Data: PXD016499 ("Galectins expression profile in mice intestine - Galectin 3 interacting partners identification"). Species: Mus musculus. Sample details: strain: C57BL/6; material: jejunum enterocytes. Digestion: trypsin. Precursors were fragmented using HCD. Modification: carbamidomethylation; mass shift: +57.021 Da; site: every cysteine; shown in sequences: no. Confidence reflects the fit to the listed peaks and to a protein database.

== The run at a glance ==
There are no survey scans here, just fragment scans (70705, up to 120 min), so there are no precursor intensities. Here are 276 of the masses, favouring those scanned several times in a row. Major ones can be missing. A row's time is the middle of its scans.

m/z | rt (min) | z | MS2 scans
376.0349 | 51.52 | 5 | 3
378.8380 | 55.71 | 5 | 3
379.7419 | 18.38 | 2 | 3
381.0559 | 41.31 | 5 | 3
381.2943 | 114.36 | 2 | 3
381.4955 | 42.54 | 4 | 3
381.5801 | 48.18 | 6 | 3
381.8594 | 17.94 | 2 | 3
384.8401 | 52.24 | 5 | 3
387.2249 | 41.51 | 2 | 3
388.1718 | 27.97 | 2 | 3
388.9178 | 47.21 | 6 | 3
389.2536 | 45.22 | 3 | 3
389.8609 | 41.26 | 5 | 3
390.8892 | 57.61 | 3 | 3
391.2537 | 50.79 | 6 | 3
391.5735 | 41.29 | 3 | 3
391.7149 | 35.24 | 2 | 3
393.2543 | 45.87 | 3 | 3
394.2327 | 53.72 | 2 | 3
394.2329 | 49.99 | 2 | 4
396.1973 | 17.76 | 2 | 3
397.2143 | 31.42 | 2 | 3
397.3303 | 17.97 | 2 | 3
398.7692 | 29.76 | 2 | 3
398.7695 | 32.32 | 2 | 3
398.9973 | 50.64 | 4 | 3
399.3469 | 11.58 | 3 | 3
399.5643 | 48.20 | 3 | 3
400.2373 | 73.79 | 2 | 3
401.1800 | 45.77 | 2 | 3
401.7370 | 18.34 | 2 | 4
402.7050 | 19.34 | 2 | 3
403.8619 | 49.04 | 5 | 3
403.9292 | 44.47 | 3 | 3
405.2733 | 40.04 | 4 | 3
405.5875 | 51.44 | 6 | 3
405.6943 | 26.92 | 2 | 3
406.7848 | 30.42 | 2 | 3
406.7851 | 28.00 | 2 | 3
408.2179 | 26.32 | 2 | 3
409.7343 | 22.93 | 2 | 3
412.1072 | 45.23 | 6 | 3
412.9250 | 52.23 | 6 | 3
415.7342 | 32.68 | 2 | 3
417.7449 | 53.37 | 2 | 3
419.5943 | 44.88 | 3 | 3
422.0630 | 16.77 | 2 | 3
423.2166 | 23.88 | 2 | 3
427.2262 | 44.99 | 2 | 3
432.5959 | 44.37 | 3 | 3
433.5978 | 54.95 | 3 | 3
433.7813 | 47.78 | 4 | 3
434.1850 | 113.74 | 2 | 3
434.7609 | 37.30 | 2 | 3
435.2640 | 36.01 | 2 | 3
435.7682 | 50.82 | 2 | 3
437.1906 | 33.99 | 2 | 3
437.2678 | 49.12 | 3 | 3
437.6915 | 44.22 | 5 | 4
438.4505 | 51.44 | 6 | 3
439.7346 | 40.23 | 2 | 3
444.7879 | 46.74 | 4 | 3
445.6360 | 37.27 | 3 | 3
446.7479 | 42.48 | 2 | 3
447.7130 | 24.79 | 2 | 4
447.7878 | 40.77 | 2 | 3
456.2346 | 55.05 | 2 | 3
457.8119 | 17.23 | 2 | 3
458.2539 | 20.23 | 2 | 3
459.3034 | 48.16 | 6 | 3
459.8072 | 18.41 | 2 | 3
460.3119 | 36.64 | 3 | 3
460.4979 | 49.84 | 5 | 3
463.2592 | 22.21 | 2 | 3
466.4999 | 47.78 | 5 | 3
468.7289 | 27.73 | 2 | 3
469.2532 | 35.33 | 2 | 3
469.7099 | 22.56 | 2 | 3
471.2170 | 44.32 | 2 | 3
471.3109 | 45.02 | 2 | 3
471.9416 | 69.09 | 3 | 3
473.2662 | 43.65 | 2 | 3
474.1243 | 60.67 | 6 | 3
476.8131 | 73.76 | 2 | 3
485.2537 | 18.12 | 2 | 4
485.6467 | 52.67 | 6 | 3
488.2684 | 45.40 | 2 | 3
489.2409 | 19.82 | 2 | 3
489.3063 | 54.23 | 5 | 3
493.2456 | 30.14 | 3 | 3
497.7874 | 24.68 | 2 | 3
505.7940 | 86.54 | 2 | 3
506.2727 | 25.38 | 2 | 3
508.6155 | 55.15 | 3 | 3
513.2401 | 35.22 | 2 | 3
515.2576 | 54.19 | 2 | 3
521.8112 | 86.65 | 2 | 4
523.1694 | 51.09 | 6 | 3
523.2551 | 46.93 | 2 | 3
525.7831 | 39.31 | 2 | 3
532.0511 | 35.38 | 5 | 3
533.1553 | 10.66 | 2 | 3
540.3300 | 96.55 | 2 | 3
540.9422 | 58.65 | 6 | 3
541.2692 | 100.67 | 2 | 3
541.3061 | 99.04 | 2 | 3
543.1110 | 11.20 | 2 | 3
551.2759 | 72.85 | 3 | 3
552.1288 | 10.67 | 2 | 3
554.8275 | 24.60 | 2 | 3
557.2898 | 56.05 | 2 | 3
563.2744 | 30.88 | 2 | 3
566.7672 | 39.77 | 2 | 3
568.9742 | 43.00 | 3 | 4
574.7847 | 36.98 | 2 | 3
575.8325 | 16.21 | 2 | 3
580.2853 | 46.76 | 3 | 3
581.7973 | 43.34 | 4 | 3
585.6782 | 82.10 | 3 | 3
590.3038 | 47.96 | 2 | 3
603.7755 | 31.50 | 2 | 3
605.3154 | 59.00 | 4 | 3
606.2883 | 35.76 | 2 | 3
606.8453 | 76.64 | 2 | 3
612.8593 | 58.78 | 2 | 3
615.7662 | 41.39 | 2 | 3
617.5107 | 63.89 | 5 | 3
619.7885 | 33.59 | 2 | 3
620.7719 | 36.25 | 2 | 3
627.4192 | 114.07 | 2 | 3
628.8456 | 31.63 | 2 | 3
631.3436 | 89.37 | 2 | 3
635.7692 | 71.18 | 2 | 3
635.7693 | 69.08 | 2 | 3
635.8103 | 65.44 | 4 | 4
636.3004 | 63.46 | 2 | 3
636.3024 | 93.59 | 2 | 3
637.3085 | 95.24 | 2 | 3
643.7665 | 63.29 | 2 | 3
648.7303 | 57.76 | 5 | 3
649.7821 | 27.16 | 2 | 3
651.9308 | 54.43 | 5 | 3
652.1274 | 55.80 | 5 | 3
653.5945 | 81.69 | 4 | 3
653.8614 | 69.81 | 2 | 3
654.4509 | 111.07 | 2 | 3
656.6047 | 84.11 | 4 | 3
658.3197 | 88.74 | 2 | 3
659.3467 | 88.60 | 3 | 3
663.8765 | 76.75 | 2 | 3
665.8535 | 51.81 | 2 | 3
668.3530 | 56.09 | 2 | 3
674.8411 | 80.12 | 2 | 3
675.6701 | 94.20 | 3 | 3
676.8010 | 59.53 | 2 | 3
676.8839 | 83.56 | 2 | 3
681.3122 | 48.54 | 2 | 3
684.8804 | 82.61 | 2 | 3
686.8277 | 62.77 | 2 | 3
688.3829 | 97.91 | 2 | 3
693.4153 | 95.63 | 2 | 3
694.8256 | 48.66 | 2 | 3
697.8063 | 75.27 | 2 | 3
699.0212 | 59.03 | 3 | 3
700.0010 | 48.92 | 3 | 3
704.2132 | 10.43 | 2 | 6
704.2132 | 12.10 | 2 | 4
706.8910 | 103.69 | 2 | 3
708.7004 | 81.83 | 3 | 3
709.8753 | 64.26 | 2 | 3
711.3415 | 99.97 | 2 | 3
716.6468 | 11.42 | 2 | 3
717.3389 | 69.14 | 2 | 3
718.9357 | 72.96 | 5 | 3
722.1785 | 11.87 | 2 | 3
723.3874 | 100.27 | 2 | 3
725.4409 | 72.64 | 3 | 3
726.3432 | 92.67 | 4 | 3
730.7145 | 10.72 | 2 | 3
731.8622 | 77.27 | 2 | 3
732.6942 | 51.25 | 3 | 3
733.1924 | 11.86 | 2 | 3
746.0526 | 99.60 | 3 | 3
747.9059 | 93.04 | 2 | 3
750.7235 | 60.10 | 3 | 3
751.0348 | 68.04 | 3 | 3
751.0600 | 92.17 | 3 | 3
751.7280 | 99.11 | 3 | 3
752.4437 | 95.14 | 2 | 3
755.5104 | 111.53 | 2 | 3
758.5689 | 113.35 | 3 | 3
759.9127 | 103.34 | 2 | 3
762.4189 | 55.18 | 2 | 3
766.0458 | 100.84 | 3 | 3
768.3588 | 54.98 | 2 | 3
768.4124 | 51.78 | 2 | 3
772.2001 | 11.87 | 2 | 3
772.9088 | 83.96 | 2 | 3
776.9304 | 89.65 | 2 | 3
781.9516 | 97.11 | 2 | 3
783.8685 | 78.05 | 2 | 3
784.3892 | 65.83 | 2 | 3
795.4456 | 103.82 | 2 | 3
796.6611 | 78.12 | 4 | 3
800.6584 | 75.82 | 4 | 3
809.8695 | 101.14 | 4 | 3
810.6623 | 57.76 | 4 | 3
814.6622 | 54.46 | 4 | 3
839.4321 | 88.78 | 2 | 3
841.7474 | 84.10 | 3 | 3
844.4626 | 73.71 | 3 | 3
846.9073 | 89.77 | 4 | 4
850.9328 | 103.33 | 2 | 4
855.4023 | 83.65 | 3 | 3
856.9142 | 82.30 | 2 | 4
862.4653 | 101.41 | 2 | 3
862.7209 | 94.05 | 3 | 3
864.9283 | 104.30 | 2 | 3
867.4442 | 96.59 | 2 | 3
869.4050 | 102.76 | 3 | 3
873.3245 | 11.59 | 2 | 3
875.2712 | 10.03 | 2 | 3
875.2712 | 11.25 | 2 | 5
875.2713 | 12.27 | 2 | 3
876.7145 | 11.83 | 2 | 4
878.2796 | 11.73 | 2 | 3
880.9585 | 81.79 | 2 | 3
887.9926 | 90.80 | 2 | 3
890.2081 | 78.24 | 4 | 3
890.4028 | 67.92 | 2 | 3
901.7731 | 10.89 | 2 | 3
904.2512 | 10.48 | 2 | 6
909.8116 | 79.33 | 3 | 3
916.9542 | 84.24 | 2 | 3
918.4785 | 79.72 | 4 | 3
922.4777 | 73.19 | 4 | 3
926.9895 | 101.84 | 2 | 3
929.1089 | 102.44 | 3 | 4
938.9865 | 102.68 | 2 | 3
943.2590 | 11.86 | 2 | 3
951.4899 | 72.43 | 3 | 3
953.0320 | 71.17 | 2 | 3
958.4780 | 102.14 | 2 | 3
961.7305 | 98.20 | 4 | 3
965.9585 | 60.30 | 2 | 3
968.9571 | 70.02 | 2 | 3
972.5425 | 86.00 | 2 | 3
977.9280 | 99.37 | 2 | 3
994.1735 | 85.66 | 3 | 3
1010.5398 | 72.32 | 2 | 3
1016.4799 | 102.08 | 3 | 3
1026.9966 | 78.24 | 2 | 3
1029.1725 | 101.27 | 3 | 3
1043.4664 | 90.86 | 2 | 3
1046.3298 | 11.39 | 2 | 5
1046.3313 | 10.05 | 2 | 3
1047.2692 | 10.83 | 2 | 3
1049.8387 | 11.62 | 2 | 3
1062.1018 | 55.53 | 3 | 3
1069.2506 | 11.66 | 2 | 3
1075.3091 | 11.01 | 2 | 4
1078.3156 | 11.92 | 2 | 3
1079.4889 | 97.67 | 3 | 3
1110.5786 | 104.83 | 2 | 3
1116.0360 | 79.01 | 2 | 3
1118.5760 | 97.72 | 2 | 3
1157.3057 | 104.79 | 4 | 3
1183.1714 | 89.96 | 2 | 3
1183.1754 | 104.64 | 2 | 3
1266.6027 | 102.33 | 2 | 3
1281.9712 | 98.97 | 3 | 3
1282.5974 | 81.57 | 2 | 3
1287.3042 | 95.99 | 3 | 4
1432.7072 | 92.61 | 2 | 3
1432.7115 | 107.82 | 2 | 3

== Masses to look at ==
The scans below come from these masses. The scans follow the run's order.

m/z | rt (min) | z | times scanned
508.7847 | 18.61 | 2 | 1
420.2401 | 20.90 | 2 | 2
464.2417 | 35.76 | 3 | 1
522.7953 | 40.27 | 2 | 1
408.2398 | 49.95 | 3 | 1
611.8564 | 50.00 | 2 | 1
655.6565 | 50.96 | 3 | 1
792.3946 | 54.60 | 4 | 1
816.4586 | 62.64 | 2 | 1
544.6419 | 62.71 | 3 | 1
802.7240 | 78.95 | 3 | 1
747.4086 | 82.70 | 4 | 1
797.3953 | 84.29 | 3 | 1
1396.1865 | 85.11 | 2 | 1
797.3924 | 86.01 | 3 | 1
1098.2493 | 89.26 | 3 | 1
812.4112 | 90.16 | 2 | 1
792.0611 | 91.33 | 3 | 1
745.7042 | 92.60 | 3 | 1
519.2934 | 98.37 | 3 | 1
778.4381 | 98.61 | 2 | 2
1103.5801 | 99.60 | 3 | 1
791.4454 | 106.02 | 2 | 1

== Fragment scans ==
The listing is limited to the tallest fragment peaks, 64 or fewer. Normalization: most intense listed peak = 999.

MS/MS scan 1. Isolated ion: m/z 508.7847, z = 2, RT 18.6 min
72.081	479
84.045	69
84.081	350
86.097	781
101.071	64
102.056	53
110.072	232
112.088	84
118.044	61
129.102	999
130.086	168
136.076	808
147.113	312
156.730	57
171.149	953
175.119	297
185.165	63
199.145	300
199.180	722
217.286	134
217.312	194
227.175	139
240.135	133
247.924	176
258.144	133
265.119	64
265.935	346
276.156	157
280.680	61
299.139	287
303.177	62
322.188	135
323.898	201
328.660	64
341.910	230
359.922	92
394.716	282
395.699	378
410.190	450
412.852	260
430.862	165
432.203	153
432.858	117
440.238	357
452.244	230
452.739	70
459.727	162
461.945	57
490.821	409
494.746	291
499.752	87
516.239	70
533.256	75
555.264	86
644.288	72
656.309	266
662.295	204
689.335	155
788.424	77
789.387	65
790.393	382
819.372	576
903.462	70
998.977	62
Assignment: LLKEQEEK (95%)
Identified fragments: 147.113 (y1), 276.156 (y2), 533.256 (y4), 662.295 (y5), 790.393 (y6), 395.699 (y6++), 452.244 (y7++), 227.175 (b2), 129.102 (y1-H2O), 130.086 (y1-NH3), 258.144 (y2-H2O), 644.288 (y5-H2O), 199.180 (a2), 84.045 (Imm-E-H2O), 84.081 (Imm-K-NH3), 86.097 (Imm-L/I), 101.071 (Imm-Q), 102.056 (Imm-E)
Looks chimeric with: VVYTDHQR, 2+, precursor 509.26. Ions: 175.119 (y1), 199.145 (b2), 303.177 (y2), 440.238 (y3), 555.264 (y4), 656.309 (y5), 819.372 (y6)

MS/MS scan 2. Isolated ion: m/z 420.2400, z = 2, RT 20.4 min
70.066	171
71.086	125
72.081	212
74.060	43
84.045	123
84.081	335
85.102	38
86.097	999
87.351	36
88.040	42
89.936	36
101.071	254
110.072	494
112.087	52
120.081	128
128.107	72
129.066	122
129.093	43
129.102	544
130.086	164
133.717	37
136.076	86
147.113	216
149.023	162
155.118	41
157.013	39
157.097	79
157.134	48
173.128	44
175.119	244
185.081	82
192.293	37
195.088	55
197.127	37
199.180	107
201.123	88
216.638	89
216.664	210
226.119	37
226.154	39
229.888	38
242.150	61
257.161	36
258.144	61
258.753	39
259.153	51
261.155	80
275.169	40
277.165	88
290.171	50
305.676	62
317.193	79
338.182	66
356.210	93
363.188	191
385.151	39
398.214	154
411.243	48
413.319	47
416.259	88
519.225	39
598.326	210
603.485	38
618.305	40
Assignment: GALSIHNK (95%)
Identified fragments: 147.113 (y1), 261.155 (y2), 398.214 (y3), 598.326 (y5), 356.210 (y6++), 129.066 (b2), 242.150 (b3), 129.102 (y1-H2O), 130.086 (y1-NH3), 338.182 (b7-H2O++), 101.071 (a2), 84.081 (Imm-K-NH3), 86.097 (Imm-L/I), 110.072 (Imm-H)

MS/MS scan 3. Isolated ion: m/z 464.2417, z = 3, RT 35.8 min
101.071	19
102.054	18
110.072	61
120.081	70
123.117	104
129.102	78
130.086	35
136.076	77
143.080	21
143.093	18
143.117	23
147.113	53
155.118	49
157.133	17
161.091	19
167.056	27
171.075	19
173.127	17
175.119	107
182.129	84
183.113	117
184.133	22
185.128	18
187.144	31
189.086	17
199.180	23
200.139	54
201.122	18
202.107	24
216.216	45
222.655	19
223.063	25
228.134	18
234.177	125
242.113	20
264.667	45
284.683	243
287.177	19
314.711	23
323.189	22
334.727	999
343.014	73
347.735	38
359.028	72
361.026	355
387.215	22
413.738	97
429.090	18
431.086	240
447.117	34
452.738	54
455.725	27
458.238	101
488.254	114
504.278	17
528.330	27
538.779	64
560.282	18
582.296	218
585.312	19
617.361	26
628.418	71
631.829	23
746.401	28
Assignment: QVSTAMAEEIRR (99%)
Identified fragments: 175.119 (y1), 222.655 (y3++), 287.177 (y4++), 387.215 (y6++), 452.738 (y7++), 488.254 (y8++), 538.779 (y9++), 582.296 (y10++), 631.829 (y11++), 228.134 (b2), 101.071 (a1), 200.139 (a2), 458.238 (prec-H2O+++), 102.054 (Imm-E)

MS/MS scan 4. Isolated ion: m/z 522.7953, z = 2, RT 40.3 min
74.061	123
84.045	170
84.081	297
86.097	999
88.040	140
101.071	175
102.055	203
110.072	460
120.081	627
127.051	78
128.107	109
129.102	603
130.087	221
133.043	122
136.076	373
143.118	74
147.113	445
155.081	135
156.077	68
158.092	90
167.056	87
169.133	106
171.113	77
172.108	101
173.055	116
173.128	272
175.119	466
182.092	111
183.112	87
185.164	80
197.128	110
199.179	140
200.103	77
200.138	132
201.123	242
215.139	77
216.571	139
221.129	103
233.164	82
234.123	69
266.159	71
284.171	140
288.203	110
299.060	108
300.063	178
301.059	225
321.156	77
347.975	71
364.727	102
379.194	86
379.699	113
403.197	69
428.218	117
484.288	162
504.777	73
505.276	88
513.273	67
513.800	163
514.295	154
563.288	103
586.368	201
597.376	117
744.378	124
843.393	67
Assignment: QATFLSLHK (98%)
Identified fragments: 147.113 (y1), 284.171 (y2), 484.288 (y4), 597.376 (y5), 200.103 (b2), 129.102 (y1-H2O), 130.087 (y1-NH3), 266.159 (y2-H2O), 182.092 (b2-H2O), 101.071 (a1), 172.108 (a2), 74.061 (Imm-T), 84.045 (Imm-Q-NH3), 84.081 (Imm-K-NH3), 86.097 (Imm-L/I), 110.072 (Imm-H), 120.081 (Imm-F)

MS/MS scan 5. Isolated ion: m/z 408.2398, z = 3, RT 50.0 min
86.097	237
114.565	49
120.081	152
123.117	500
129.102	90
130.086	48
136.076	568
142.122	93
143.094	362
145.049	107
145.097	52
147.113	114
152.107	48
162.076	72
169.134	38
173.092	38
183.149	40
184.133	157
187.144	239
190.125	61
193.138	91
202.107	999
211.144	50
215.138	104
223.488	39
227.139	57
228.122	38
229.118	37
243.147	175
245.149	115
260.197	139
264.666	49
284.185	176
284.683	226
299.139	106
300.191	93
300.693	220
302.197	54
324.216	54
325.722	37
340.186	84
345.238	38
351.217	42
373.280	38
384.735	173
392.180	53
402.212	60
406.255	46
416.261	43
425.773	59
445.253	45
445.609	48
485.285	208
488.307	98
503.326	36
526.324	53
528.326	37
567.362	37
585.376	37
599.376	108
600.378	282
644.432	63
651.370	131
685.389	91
Assignment: FGPAHALIIAGR (60%)
Identified fragments: 416.261 (y4), 425.773 (y8++), 86.097 (Imm-L/I), 120.081 (Imm-F)

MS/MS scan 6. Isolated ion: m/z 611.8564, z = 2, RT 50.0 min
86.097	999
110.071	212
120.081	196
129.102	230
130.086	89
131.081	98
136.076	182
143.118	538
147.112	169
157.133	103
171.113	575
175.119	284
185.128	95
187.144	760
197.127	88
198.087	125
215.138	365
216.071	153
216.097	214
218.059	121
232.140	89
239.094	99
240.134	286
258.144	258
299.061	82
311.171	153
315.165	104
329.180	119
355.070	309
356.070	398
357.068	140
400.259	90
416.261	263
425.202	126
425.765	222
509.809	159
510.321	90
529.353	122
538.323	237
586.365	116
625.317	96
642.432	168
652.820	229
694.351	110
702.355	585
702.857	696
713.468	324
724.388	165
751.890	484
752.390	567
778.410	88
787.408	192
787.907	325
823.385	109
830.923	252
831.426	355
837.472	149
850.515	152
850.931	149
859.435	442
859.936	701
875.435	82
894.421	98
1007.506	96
Assignment: FGPAHALIIAGR (99%)
Identified fragments: 175.119 (y1), 232.140 (y2), 416.261 (y4), 529.353 (y5), 642.432 (y6), 713.468 (y7), 850.515 (y8), 425.765 (y8++), 509.809 (y10++), 538.323 (y11++), 86.097 (Imm-L/I), 110.071 (Imm-H), 120.081 (Imm-F)
Looks chimeric with: AVSQIVTVYDK, 2+, precursor 611.84. Ions: 147.112 (y1), 171.113 (b2), 258.144 (b3), 425.202 (y3), 625.317 (y5), 724.388 (y6), 837.472 (y7)

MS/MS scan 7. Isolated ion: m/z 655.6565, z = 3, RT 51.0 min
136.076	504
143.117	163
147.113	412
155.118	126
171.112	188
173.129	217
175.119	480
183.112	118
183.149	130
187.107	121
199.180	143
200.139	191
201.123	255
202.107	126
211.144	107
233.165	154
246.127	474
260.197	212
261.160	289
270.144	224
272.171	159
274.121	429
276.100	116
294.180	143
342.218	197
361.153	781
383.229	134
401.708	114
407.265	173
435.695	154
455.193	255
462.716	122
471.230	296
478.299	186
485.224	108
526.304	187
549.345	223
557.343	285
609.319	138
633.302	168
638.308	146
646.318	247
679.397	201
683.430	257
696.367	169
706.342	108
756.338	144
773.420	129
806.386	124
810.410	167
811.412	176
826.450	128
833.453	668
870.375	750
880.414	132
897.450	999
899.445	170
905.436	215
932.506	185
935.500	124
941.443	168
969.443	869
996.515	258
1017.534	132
Assignment: GAM(+15.99)LTHENVVSNM(+15.99)AAFLK (99%)
Identified fragments: 147.113 (y1), 260.197 (y2), 407.265 (y3), 478.299 (y4), 549.345 (y5), 696.367 (y6), 810.410 (y7), 897.450 (y8), 996.515 (y9), 276.100 (b3), 756.338 (b7), 870.375 (b8), 435.695 (b8++), 969.443 (b9), 485.224 (b9++), 833.453 (y8-CH4SO), 880.414 (y8-NH3), 941.443 (a9)

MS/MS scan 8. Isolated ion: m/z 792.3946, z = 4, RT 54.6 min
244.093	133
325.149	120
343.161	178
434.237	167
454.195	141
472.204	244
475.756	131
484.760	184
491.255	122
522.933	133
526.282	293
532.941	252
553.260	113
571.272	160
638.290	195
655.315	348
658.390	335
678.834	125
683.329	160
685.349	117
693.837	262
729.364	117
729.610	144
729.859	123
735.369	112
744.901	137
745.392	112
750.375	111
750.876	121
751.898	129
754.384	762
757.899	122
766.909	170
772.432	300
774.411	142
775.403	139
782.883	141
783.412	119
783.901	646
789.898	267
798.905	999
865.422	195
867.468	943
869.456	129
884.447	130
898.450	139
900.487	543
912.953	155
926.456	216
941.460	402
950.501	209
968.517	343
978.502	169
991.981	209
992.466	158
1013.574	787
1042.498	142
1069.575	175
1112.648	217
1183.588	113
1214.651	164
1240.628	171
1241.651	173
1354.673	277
Assignment: AGEFAAPGALELSAATASASQAKLS(+79.97)PSSSPRR (20%); alternatively AGEFAAPGALELSAATASASQAKLSPSSS(+79.97)PRR (15%); alternatively AGEFAAPGALELSAATASASQAKLSPSS(+79.97)SPRR (5%)
Identified fragments, assuming the first: 941.460 (y18++), 968.517 (y9-H3PO4), 484.760 (y9-H3PO4++), 1042.498 (b23-NH3++)

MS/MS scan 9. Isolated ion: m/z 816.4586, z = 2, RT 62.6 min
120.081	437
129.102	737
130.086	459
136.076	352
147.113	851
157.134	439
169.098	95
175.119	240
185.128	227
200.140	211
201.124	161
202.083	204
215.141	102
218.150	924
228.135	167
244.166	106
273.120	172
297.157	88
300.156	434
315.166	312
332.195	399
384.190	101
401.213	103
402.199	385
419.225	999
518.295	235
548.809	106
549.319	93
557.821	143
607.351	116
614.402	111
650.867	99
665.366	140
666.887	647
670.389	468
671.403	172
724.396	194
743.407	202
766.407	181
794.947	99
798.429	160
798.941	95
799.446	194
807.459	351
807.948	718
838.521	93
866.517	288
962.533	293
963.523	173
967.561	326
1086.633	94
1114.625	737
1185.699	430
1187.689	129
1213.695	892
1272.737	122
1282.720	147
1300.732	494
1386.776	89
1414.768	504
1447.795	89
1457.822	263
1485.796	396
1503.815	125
Assignment: ALDLTRPVTFVSNAK (99%)
Identified fragments: 147.113 (y1), 218.150 (y2), 332.195 (y3), 419.225 (y4), 518.295 (y5), 665.366 (y6), 766.407 (y7), 962.533 (y9), 666.887 (y12++), 1447.795 (y13), 724.396 (y13++), 185.128 (b2), 300.156 (b3), 670.389 (b6), 866.517 (b8), 967.561 (b9), 1114.625 (b10), 557.821 (b10++), 1213.695 (b11), 607.351 (b11++), 1300.732 (b12), 650.867 (b12++), 1414.768 (b13), 1485.796 (b14), 743.407 (b14++), 129.102 (y1-H2O), 130.086 (y1-NH3), 200.140 (y2-H2O), 201.124 (y2-NH3), 315.166 (y3-NH3), 401.213 (y4-H2O), 402.199 (y4-NH3), 548.809 (b10-H2O++), 1282.720 (b12-H2O), 157.134 (a2), 838.521 (a8), 1086.633 (a10), 1185.699 (a11), 1272.737 (a12), 1386.776 (a13), 807.459 (prec-H2O++), 807.948 (prec-NH3++), 202.083 (int. SN), 215.141 (int. LT), 273.120 (int. SNA), 120.081 (Imm-F)

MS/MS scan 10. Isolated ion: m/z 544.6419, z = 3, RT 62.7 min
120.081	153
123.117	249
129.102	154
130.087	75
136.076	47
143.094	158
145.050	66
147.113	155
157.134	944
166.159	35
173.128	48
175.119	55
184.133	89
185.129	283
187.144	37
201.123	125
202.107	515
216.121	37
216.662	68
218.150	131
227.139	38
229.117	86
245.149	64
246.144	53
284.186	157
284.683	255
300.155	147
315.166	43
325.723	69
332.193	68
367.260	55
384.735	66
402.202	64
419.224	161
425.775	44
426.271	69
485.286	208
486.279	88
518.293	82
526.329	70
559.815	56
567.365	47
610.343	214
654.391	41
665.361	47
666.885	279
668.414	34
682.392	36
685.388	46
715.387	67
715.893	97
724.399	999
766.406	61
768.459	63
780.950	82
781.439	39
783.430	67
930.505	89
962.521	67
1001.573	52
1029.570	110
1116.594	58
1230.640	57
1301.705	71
Same neutral mass as scan 9, at another charge and at about the same time. The peaks in common include that scan's y2, y3, y4, y5, y6, y7, y12++ and y13++.
Assignment: ALDLTRPVTFVSNAK (99%)
Identified fragments: 147.113 (y1), 218.150 (y2), 332.193 (y3), 419.224 (y4), 518.293 (y5), 665.361 (y6), 766.406 (y7), 559.815 (y10++), 610.343 (y11++), 666.885 (y12++), 724.399 (y13++), 185.129 (b2), 300.155 (b3), 129.102 (y1-H2O), 130.087 (y1-NH3), 201.123 (y2-NH3), 315.166 (y3-NH3), 402.202 (y4-NH3), 715.387 (y13-H2O++), 157.134 (a2), 229.117 (int. LD), 120.081 (Imm-F), 715.893 (y13-H2O++ isotope)

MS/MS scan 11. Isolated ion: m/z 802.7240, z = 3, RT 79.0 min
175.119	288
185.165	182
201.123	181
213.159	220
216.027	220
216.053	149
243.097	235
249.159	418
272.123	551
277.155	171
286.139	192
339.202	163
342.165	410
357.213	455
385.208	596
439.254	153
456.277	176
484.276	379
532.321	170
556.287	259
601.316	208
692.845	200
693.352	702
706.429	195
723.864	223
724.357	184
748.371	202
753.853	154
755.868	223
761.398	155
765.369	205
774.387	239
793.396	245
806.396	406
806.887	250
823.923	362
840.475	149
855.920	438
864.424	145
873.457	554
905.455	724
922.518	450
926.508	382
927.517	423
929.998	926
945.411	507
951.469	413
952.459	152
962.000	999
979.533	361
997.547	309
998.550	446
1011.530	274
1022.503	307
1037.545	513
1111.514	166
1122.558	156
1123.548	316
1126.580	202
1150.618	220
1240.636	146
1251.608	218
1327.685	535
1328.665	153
Assignment: HLM(+15.99)ALTM(+15.99)DPLQTASVQWFER (90%)
Identified fragments: 175.119 (y1), 765.369 (y5), 864.424 (y6), 951.469 (y7), 1022.503 (y8), 1123.548 (y9), 1251.608 (y10), 945.411 (b8), 692.845 (b12++)

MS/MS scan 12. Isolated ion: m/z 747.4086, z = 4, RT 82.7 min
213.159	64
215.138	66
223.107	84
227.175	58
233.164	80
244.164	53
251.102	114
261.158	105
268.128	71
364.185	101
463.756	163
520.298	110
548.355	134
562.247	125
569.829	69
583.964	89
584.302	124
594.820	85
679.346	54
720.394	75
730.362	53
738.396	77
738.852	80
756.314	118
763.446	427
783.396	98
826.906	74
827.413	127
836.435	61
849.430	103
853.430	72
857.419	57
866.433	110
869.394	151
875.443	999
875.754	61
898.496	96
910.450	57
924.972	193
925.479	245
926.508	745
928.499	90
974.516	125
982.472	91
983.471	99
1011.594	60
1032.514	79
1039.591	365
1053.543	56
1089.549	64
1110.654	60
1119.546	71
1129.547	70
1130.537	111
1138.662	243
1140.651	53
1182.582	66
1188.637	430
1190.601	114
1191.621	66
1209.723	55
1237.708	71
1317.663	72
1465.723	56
Assignment: IRLPPGEYIVVPSTFEPNKEGDFLLR (99%)
Identified fragments: 548.355 (y4), 720.394 (y6), 849.430 (y7), 1188.637 (y10), 594.820 (y10++), 1317.663 (y11), 783.396 (y13++), 826.906 (y14++), 875.443 (y15++), 583.964 (y15+++), 924.972 (y16++), 974.516 (y17++), 836.435 (y22+++), 763.446 (b7), 926.508 (b8), 463.756 (b8++), 1039.591 (b9), 520.298 (b9++), 1138.662 (b10), 569.829 (b10++), 1237.708 (b11), 866.433 (y15-H2O++), 1011.594 (a9), 1209.723 (a11), 213.159 (int. IV), 227.175 (int. LL), 233.164 (int. FL-CO), 261.158 (int. FL), 562.247 (int. PSTFE), 584.302 (y15+++ isotope), 827.413 (y14++ isotope), 925.479 (y16++ isotope)

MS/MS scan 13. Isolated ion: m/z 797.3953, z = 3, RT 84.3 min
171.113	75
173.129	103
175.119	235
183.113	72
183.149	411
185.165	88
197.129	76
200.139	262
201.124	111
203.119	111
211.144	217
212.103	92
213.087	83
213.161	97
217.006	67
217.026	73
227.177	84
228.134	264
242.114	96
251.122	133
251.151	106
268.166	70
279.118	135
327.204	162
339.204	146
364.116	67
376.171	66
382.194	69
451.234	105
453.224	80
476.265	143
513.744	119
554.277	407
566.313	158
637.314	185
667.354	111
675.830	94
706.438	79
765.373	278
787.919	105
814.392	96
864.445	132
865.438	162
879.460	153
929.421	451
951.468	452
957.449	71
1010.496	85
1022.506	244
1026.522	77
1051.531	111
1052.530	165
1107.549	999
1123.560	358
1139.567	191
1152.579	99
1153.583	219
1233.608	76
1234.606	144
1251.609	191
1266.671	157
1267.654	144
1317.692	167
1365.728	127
Compared with scan 11, this peptide measures about 15.99 Da lighter. Shared peaks include that scan's y1, y5, y6, y7, y8, y9 and y10. Shifted by that mass: that scan's b8 to 929.421.
Assignment: HLMALTM(+15.99)DPLQTASVQWFER (99%)
Identified fragments: 175.119 (y1), 451.234 (y3), 637.314 (y4), 765.373 (y5), 864.445 (y6), 951.468 (y7), 1022.506 (y8), 1123.560 (y9), 1251.609 (y10), 251.151 (b2), 382.194 (b3), 453.224 (b4), 566.313 (b5), 667.354 (b6), 814.392 (b7), 929.421 (b8), 513.744 (b9++), 1139.567 (b10), 1233.608 (y10-H2O), 1234.606 (y10-NH3), 675.830 (b12-H2O++), 339.204 (int. PLQ), 364.116 (int. TM(+15.99)D)
Looks chimeric with: NIVLTGGNSLFPGFR, 2+, precursor 796.43. Ions: 228.134 (b2), 327.204 (b3), 476.265 (y4), 1051.531 (y10), 1152.579 (y11)

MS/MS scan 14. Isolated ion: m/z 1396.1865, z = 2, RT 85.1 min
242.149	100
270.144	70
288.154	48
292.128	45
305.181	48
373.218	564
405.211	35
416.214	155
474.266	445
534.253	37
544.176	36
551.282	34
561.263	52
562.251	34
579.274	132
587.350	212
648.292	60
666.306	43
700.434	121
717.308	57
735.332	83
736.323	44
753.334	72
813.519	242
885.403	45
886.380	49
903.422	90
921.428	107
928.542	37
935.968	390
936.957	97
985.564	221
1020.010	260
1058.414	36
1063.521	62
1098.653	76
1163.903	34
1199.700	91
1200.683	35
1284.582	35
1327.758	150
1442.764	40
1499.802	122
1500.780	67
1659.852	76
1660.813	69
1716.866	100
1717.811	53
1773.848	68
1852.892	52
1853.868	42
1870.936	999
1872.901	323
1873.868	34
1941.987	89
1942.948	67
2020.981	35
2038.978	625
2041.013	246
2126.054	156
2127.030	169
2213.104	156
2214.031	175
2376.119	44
Assignment: SSLQYSSPAPGGCGDQTLGDLLLTPTR (99%)
Identified fragments: 373.218 (y3), 474.266 (y4), 587.350 (y5), 700.434 (y6), 813.519 (y7), 928.542 (y8), 985.564 (y9), 1098.653 (y10), 1199.700 (y11), 1327.758 (y12), 1442.764 (y13), 1499.802 (y14), 1659.852 (y15), 1716.866 (y16), 1773.848 (y17), 1870.936 (y18), 935.968 (y18++), 1941.987 (y19), 1020.010 (y20++), 2126.054 (y21), 1063.521 (y21++), 2213.104 (y22), 2376.119 (y23), 288.154 (b3), 416.214 (b4), 579.274 (b5), 666.306 (b6), 753.334 (b7), 921.428 (b9), 1852.892 (y18-H2O), 2020.981 (y20-H2O), 270.144 (b3-H2O), 561.263 (b5-H2O), 562.251 (b5-NH3), 648.292 (b6-H2O), 735.332 (b7-H2O), 736.323 (b7-NH3), 903.422 (b9-H2O), 551.282 (a5), 242.149 (int. LQ), 292.128 (int. QY), 405.211 (int. LQY)

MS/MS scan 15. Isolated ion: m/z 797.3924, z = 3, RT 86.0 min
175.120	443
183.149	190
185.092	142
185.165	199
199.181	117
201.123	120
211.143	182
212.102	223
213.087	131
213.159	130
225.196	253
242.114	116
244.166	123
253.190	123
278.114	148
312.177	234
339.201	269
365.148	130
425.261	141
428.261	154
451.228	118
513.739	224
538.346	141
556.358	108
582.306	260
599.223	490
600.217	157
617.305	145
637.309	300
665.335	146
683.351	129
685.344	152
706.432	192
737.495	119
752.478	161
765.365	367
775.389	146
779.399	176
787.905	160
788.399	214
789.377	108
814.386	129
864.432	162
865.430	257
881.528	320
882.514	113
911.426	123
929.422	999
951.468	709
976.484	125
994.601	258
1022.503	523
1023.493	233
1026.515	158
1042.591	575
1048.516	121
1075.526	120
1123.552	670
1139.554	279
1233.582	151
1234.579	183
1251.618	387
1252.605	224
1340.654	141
Same precursor as scan 13, but 2 min later. A modification may sit on another residue here, which would move the fragments between the two sites. Shared peaks include scan 13's y3, y4, y5, y6, y7, y8, y9 and y10.
Assignment: HLM(+15.99)ALTMDPLQTASVQWFER (99%)
Identified fragments: 175.120 (y1), 451.228 (y3), 637.309 (y4), 765.365 (y5), 864.432 (y6), 951.468 (y7), 1022.503 (y8), 1123.552 (y9), 1251.618 (y10), 582.306 (b5), 683.351 (b6), 814.386 (b7), 929.422 (b8), 513.739 (b9++), 1139.554 (b10), 1234.579 (y10-NH3), 617.305 (y10-H2O++), 665.335 (b6-H2O), 183.149 (int. PL-CO), 185.092 (int. DP-CO), 211.143 (int. PL), 213.087 (int. DP), 339.201 (int. PLQ)

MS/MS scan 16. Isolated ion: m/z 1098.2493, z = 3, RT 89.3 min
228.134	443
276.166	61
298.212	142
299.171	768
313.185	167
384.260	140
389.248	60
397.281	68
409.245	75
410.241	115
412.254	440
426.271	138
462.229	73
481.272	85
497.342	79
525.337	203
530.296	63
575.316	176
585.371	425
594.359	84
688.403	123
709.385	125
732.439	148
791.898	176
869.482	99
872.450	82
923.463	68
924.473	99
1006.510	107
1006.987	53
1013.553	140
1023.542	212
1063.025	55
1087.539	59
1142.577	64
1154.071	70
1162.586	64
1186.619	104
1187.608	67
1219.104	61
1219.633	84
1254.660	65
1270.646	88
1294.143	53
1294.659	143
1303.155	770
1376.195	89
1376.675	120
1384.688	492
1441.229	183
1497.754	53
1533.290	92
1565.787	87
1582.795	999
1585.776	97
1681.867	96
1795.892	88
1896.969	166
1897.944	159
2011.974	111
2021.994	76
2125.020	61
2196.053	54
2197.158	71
Assignment: VQALIYPALQALDTNVPSQQEGSHFPVLTR (99%)
Identified fragments: 276.166 (y2), 389.248 (y3), 585.371 (y5), 732.439 (y6), 869.482 (y7), 1013.553 (y9), 1142.577 (y10), 1270.646 (y11), 1582.795 (y14), 791.898 (y14++), 1681.867 (y15), 1795.892 (y16), 1896.969 (y17), 2011.974 (y18), 1006.510 (y18++), 1063.025 (y19++), 1162.586 (y21++), 1219.104 (y22++), 1254.660 (y23++), 1303.155 (y24++), 1384.688 (y25++), 1441.229 (y26++), 1533.290 (y28++), 228.134 (b2), 299.171 (b3), 412.254 (b4), 525.337 (b5), 688.403 (b6), 1565.787 (y14-NH3), 1154.071 (y21-NH3++), 1294.143 (y24-H2O++), 1294.659 (y24-NH3++), 1376.195 (y25-NH3++), 384.260 (a4), 497.342 (a5), 298.212 (int. ALI), 313.185 (int. QAL), 410.241 (int. PALQ), 426.271 (int. QALI), 481.272 (int. PALQA), 594.359 (int. PALQAL)

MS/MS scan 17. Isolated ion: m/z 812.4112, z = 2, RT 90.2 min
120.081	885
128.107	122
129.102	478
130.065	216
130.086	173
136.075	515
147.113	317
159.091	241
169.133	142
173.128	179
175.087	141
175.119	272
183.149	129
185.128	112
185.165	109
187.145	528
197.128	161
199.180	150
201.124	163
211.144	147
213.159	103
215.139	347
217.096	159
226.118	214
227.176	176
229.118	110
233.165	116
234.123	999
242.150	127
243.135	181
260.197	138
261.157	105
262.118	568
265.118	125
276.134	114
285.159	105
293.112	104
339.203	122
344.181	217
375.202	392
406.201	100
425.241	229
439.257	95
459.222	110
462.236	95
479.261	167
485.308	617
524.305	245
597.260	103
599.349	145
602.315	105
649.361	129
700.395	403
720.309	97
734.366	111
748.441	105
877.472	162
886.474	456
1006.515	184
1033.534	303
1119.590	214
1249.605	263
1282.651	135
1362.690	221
Assignment: NFLDTFWTNPQIK (99%)
Identified fragments: 147.113 (y1), 260.197 (y2), 485.308 (y4), 599.349 (y5), 700.395 (y6), 886.474 (y7), 1033.534 (y8), 1249.605 (y10), 1362.690 (y11), 262.118 (b2), 375.202 (b3), 129.102 (y1-H2O), 130.086 (y1-NH3), 234.123 (a2), 201.124 (int. LD-CO), 226.118 (int. PQ), 229.118 (int. LD), 233.165 (int. FL-CO), 242.150 (int. QI), 261.157 (int. FL), 339.203 (int. PQI), 120.081 (Imm-F), 159.091 (Imm-W)

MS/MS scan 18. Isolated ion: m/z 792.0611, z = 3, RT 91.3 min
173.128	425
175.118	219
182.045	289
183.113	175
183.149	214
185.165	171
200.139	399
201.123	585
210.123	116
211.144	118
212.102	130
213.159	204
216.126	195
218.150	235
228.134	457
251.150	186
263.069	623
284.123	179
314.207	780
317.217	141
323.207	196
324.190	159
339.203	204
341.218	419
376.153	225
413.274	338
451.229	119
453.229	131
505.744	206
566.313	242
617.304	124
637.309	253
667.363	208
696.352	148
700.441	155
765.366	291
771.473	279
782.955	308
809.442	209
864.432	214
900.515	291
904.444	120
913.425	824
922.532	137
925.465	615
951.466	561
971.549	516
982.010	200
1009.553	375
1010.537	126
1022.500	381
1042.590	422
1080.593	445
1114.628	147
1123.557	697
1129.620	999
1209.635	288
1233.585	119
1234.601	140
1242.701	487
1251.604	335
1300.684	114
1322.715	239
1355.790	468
Relative to scan 15, the neutral mass is about 15.99 Da lighter. Shared peaks include that scan's y1, y3, y4, y5, y6, y7 and y8. Moved by the same mass, divided by the ion's charge: scan 15's b5 to 566.313, b6 to 667.363, b8 to 913.425, b9++ to 505.744, b10 to 1123.557.
Assignment: HLMALTMDPLQTASVQWFER (99%)
Identified fragments: 175.118 (y1), 451.229 (y3), 637.309 (y4), 765.366 (y5), 864.432 (y6), 951.466 (y7), 1022.500 (y8), 251.150 (b2), 453.229 (b4), 566.313 (b5), 667.363 (b6), 913.425 (b8), 505.744 (b9++), 1123.557 (b10), 1251.604 (b11), 1233.585 (y10-H2O), 1234.601 (b11-NH3), 617.304 (b11-H2O++), 339.203 (int. PLQ)
Looks chimeric with: QVLLSAAEAAEVILR, 2+, precursor 791.96. Ions: 228.134 (b2), 341.218 (b3), 771.473 (y7), 900.515 (y8), 971.549 (y9), 1042.590 (y10), 1129.620 (y11), 1242.701 (y12), 1355.790 (y13)

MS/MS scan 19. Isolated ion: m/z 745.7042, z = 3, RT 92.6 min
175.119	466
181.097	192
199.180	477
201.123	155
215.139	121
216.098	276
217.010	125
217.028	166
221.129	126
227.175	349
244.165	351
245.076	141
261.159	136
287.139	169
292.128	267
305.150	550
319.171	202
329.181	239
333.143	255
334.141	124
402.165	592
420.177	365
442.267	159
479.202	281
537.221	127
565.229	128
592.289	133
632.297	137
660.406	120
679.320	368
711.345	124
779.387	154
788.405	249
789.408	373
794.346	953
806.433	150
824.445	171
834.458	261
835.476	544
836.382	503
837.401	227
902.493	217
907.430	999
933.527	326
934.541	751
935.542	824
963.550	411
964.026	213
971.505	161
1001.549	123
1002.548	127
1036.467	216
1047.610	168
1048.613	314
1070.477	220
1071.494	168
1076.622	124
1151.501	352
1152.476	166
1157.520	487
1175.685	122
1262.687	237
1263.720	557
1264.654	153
Assignment: none found

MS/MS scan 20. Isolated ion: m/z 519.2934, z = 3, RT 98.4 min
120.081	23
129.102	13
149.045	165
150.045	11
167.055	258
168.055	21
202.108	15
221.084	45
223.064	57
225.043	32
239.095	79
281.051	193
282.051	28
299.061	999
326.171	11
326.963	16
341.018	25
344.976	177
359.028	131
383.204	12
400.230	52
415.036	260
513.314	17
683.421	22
Assignment: VGFPEVMLGILPGAR (60%)
Identified fragments: 400.230 (y4), 513.314 (y5), 683.421 (y7), 383.204 (b4-H2O), 129.102 (a2), 120.081 (Imm-F)

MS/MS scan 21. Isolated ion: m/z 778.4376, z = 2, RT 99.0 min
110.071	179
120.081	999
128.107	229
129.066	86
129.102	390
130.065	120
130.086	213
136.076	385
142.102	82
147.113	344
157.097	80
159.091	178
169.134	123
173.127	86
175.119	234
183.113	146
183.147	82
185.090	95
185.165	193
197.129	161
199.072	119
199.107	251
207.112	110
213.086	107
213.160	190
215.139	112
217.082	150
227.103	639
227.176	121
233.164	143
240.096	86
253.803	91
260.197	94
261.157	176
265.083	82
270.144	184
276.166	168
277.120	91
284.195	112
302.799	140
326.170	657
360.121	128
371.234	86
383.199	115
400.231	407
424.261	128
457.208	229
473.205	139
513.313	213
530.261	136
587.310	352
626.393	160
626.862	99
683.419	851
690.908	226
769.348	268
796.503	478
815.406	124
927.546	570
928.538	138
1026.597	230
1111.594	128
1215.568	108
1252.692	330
Assignment: VGFPEVMLGILPGAR (99%)
Identified fragments: 175.119 (y1), 400.231 (y4), 513.313 (y5), 626.393 (y6), 683.419 (y7), 796.503 (y8), 927.546 (y9), 626.862 (y12++), 157.097 (b2), 530.261 (b5), 383.199 (y4-NH3), 129.102 (a2), 284.195 (int. LGI), 326.170 (int. PEV), 457.208 (int. PEVM), 120.081 (Imm-F)

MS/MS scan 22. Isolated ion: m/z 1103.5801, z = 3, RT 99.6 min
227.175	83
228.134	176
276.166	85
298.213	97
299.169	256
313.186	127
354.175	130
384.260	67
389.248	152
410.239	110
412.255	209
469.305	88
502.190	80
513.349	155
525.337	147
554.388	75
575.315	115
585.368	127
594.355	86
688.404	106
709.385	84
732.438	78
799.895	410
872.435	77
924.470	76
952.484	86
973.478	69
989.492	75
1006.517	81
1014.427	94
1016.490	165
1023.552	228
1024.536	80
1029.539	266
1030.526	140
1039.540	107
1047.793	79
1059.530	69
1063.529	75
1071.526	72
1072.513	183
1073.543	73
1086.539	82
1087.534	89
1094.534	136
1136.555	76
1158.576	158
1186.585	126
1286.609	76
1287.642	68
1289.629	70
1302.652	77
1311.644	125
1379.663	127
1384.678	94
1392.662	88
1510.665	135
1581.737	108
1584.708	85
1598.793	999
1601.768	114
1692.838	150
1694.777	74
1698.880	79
Assignment: VQALIYPALQALDTNVPSQQEGSH(+15.99)FPVLTR (40%)
Identified fragments: 276.166 (y2), 389.248 (y3), 585.368 (y5), 732.438 (y6), 1029.539 (y9), 1158.576 (y10), 1598.793 (y14), 799.895 (y14++), 228.134 (b2), 299.169 (b3), 412.255 (b4), 525.337 (b5), 688.404 (b6), 1581.737 (y14-NH3), 1302.652 (y24-NH3++), 384.260 (a4), 227.175 (int. LI), 298.213 (int. ALI), 313.186 (int. QAL), 410.239 (int. PALQ), 594.355 (int. PALQAL)

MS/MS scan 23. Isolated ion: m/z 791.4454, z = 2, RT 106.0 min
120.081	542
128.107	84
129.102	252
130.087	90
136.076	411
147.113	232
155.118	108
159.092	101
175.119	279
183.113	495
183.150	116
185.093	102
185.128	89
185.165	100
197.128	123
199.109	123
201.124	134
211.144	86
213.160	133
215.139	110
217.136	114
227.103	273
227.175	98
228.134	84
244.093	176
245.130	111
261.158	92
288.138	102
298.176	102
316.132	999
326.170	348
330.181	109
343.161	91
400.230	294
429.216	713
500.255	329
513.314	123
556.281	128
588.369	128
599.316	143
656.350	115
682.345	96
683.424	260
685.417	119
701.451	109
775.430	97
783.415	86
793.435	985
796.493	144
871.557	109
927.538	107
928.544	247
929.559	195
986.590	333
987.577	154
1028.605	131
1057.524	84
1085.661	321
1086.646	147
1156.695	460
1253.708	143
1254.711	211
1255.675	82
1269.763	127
Compared with scan 21, this peptide measures about 26.02 Da heavier. Recurring here: that scan's y1, y4, y5, y7 and y9. Moved by the same mass: scan 21's b2 to 183.113, b5 to 556.281.
Assignment: (+26.02)-VGFPEVMLGILPGAR (90%)
Identified fragments: 175.119 (y1), 400.230 (y4), 513.314 (y5), 683.424 (y7), 927.538 (y9), 183.113 (b2), 330.181 (b3), 556.281 (b5), 155.118 (a2), 120.081 (Imm-F)

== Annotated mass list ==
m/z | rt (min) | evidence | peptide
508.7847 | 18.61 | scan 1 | LLKEQEEK
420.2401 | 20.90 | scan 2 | GALSIHNK
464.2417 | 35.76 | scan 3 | QVSTAMAEEIRR
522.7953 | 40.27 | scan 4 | QATFLSLHK
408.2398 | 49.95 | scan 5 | FGPAHALIIAGR (uncertain)
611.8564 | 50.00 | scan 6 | FGPAHALIIAGR
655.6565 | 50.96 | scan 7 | GAM(+15.99)LTHENVVSNM(+15.99)AAFLK
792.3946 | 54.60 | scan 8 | AGEFAAPGALELSAATASASQAKLS(+79.97)PSSSPRR (only a guess)
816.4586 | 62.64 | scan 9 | ALDLTRPVTFVSNAK
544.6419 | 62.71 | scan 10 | ALDLTRPVTFVSNAK
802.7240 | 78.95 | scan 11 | HLM(+15.99)ALTM(+15.99)DPLQTASVQWFER
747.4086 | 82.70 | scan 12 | IRLPPGEYIVVPSTFEPNKEGDFLLR
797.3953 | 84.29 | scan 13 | HLMALTM(+15.99)DPLQTASVQWFER
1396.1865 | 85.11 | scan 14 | SSLQYSSPAPGGCGDQTLGDLLLTPTR
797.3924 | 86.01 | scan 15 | HLM(+15.99)ALTMDPLQTASVQWFER
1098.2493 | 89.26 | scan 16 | VQALIYPALQALDTNVPSQQEGSHFPVLTR
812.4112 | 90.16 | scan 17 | NFLDTFWTNPQIK
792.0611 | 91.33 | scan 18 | HLMALTMDPLQTASVQWFER
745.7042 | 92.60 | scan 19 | unknown
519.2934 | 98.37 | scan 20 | VGFPEVMLGILPGAR (uncertain)
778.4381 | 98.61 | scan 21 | VGFPEVMLGILPGAR
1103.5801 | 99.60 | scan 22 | VQALIYPALQALDTNVPSQQEGSH(+15.99)FPVLTR (only a guess)
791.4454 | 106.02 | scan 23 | (+26.02)-VGFPEVMLGILPGAR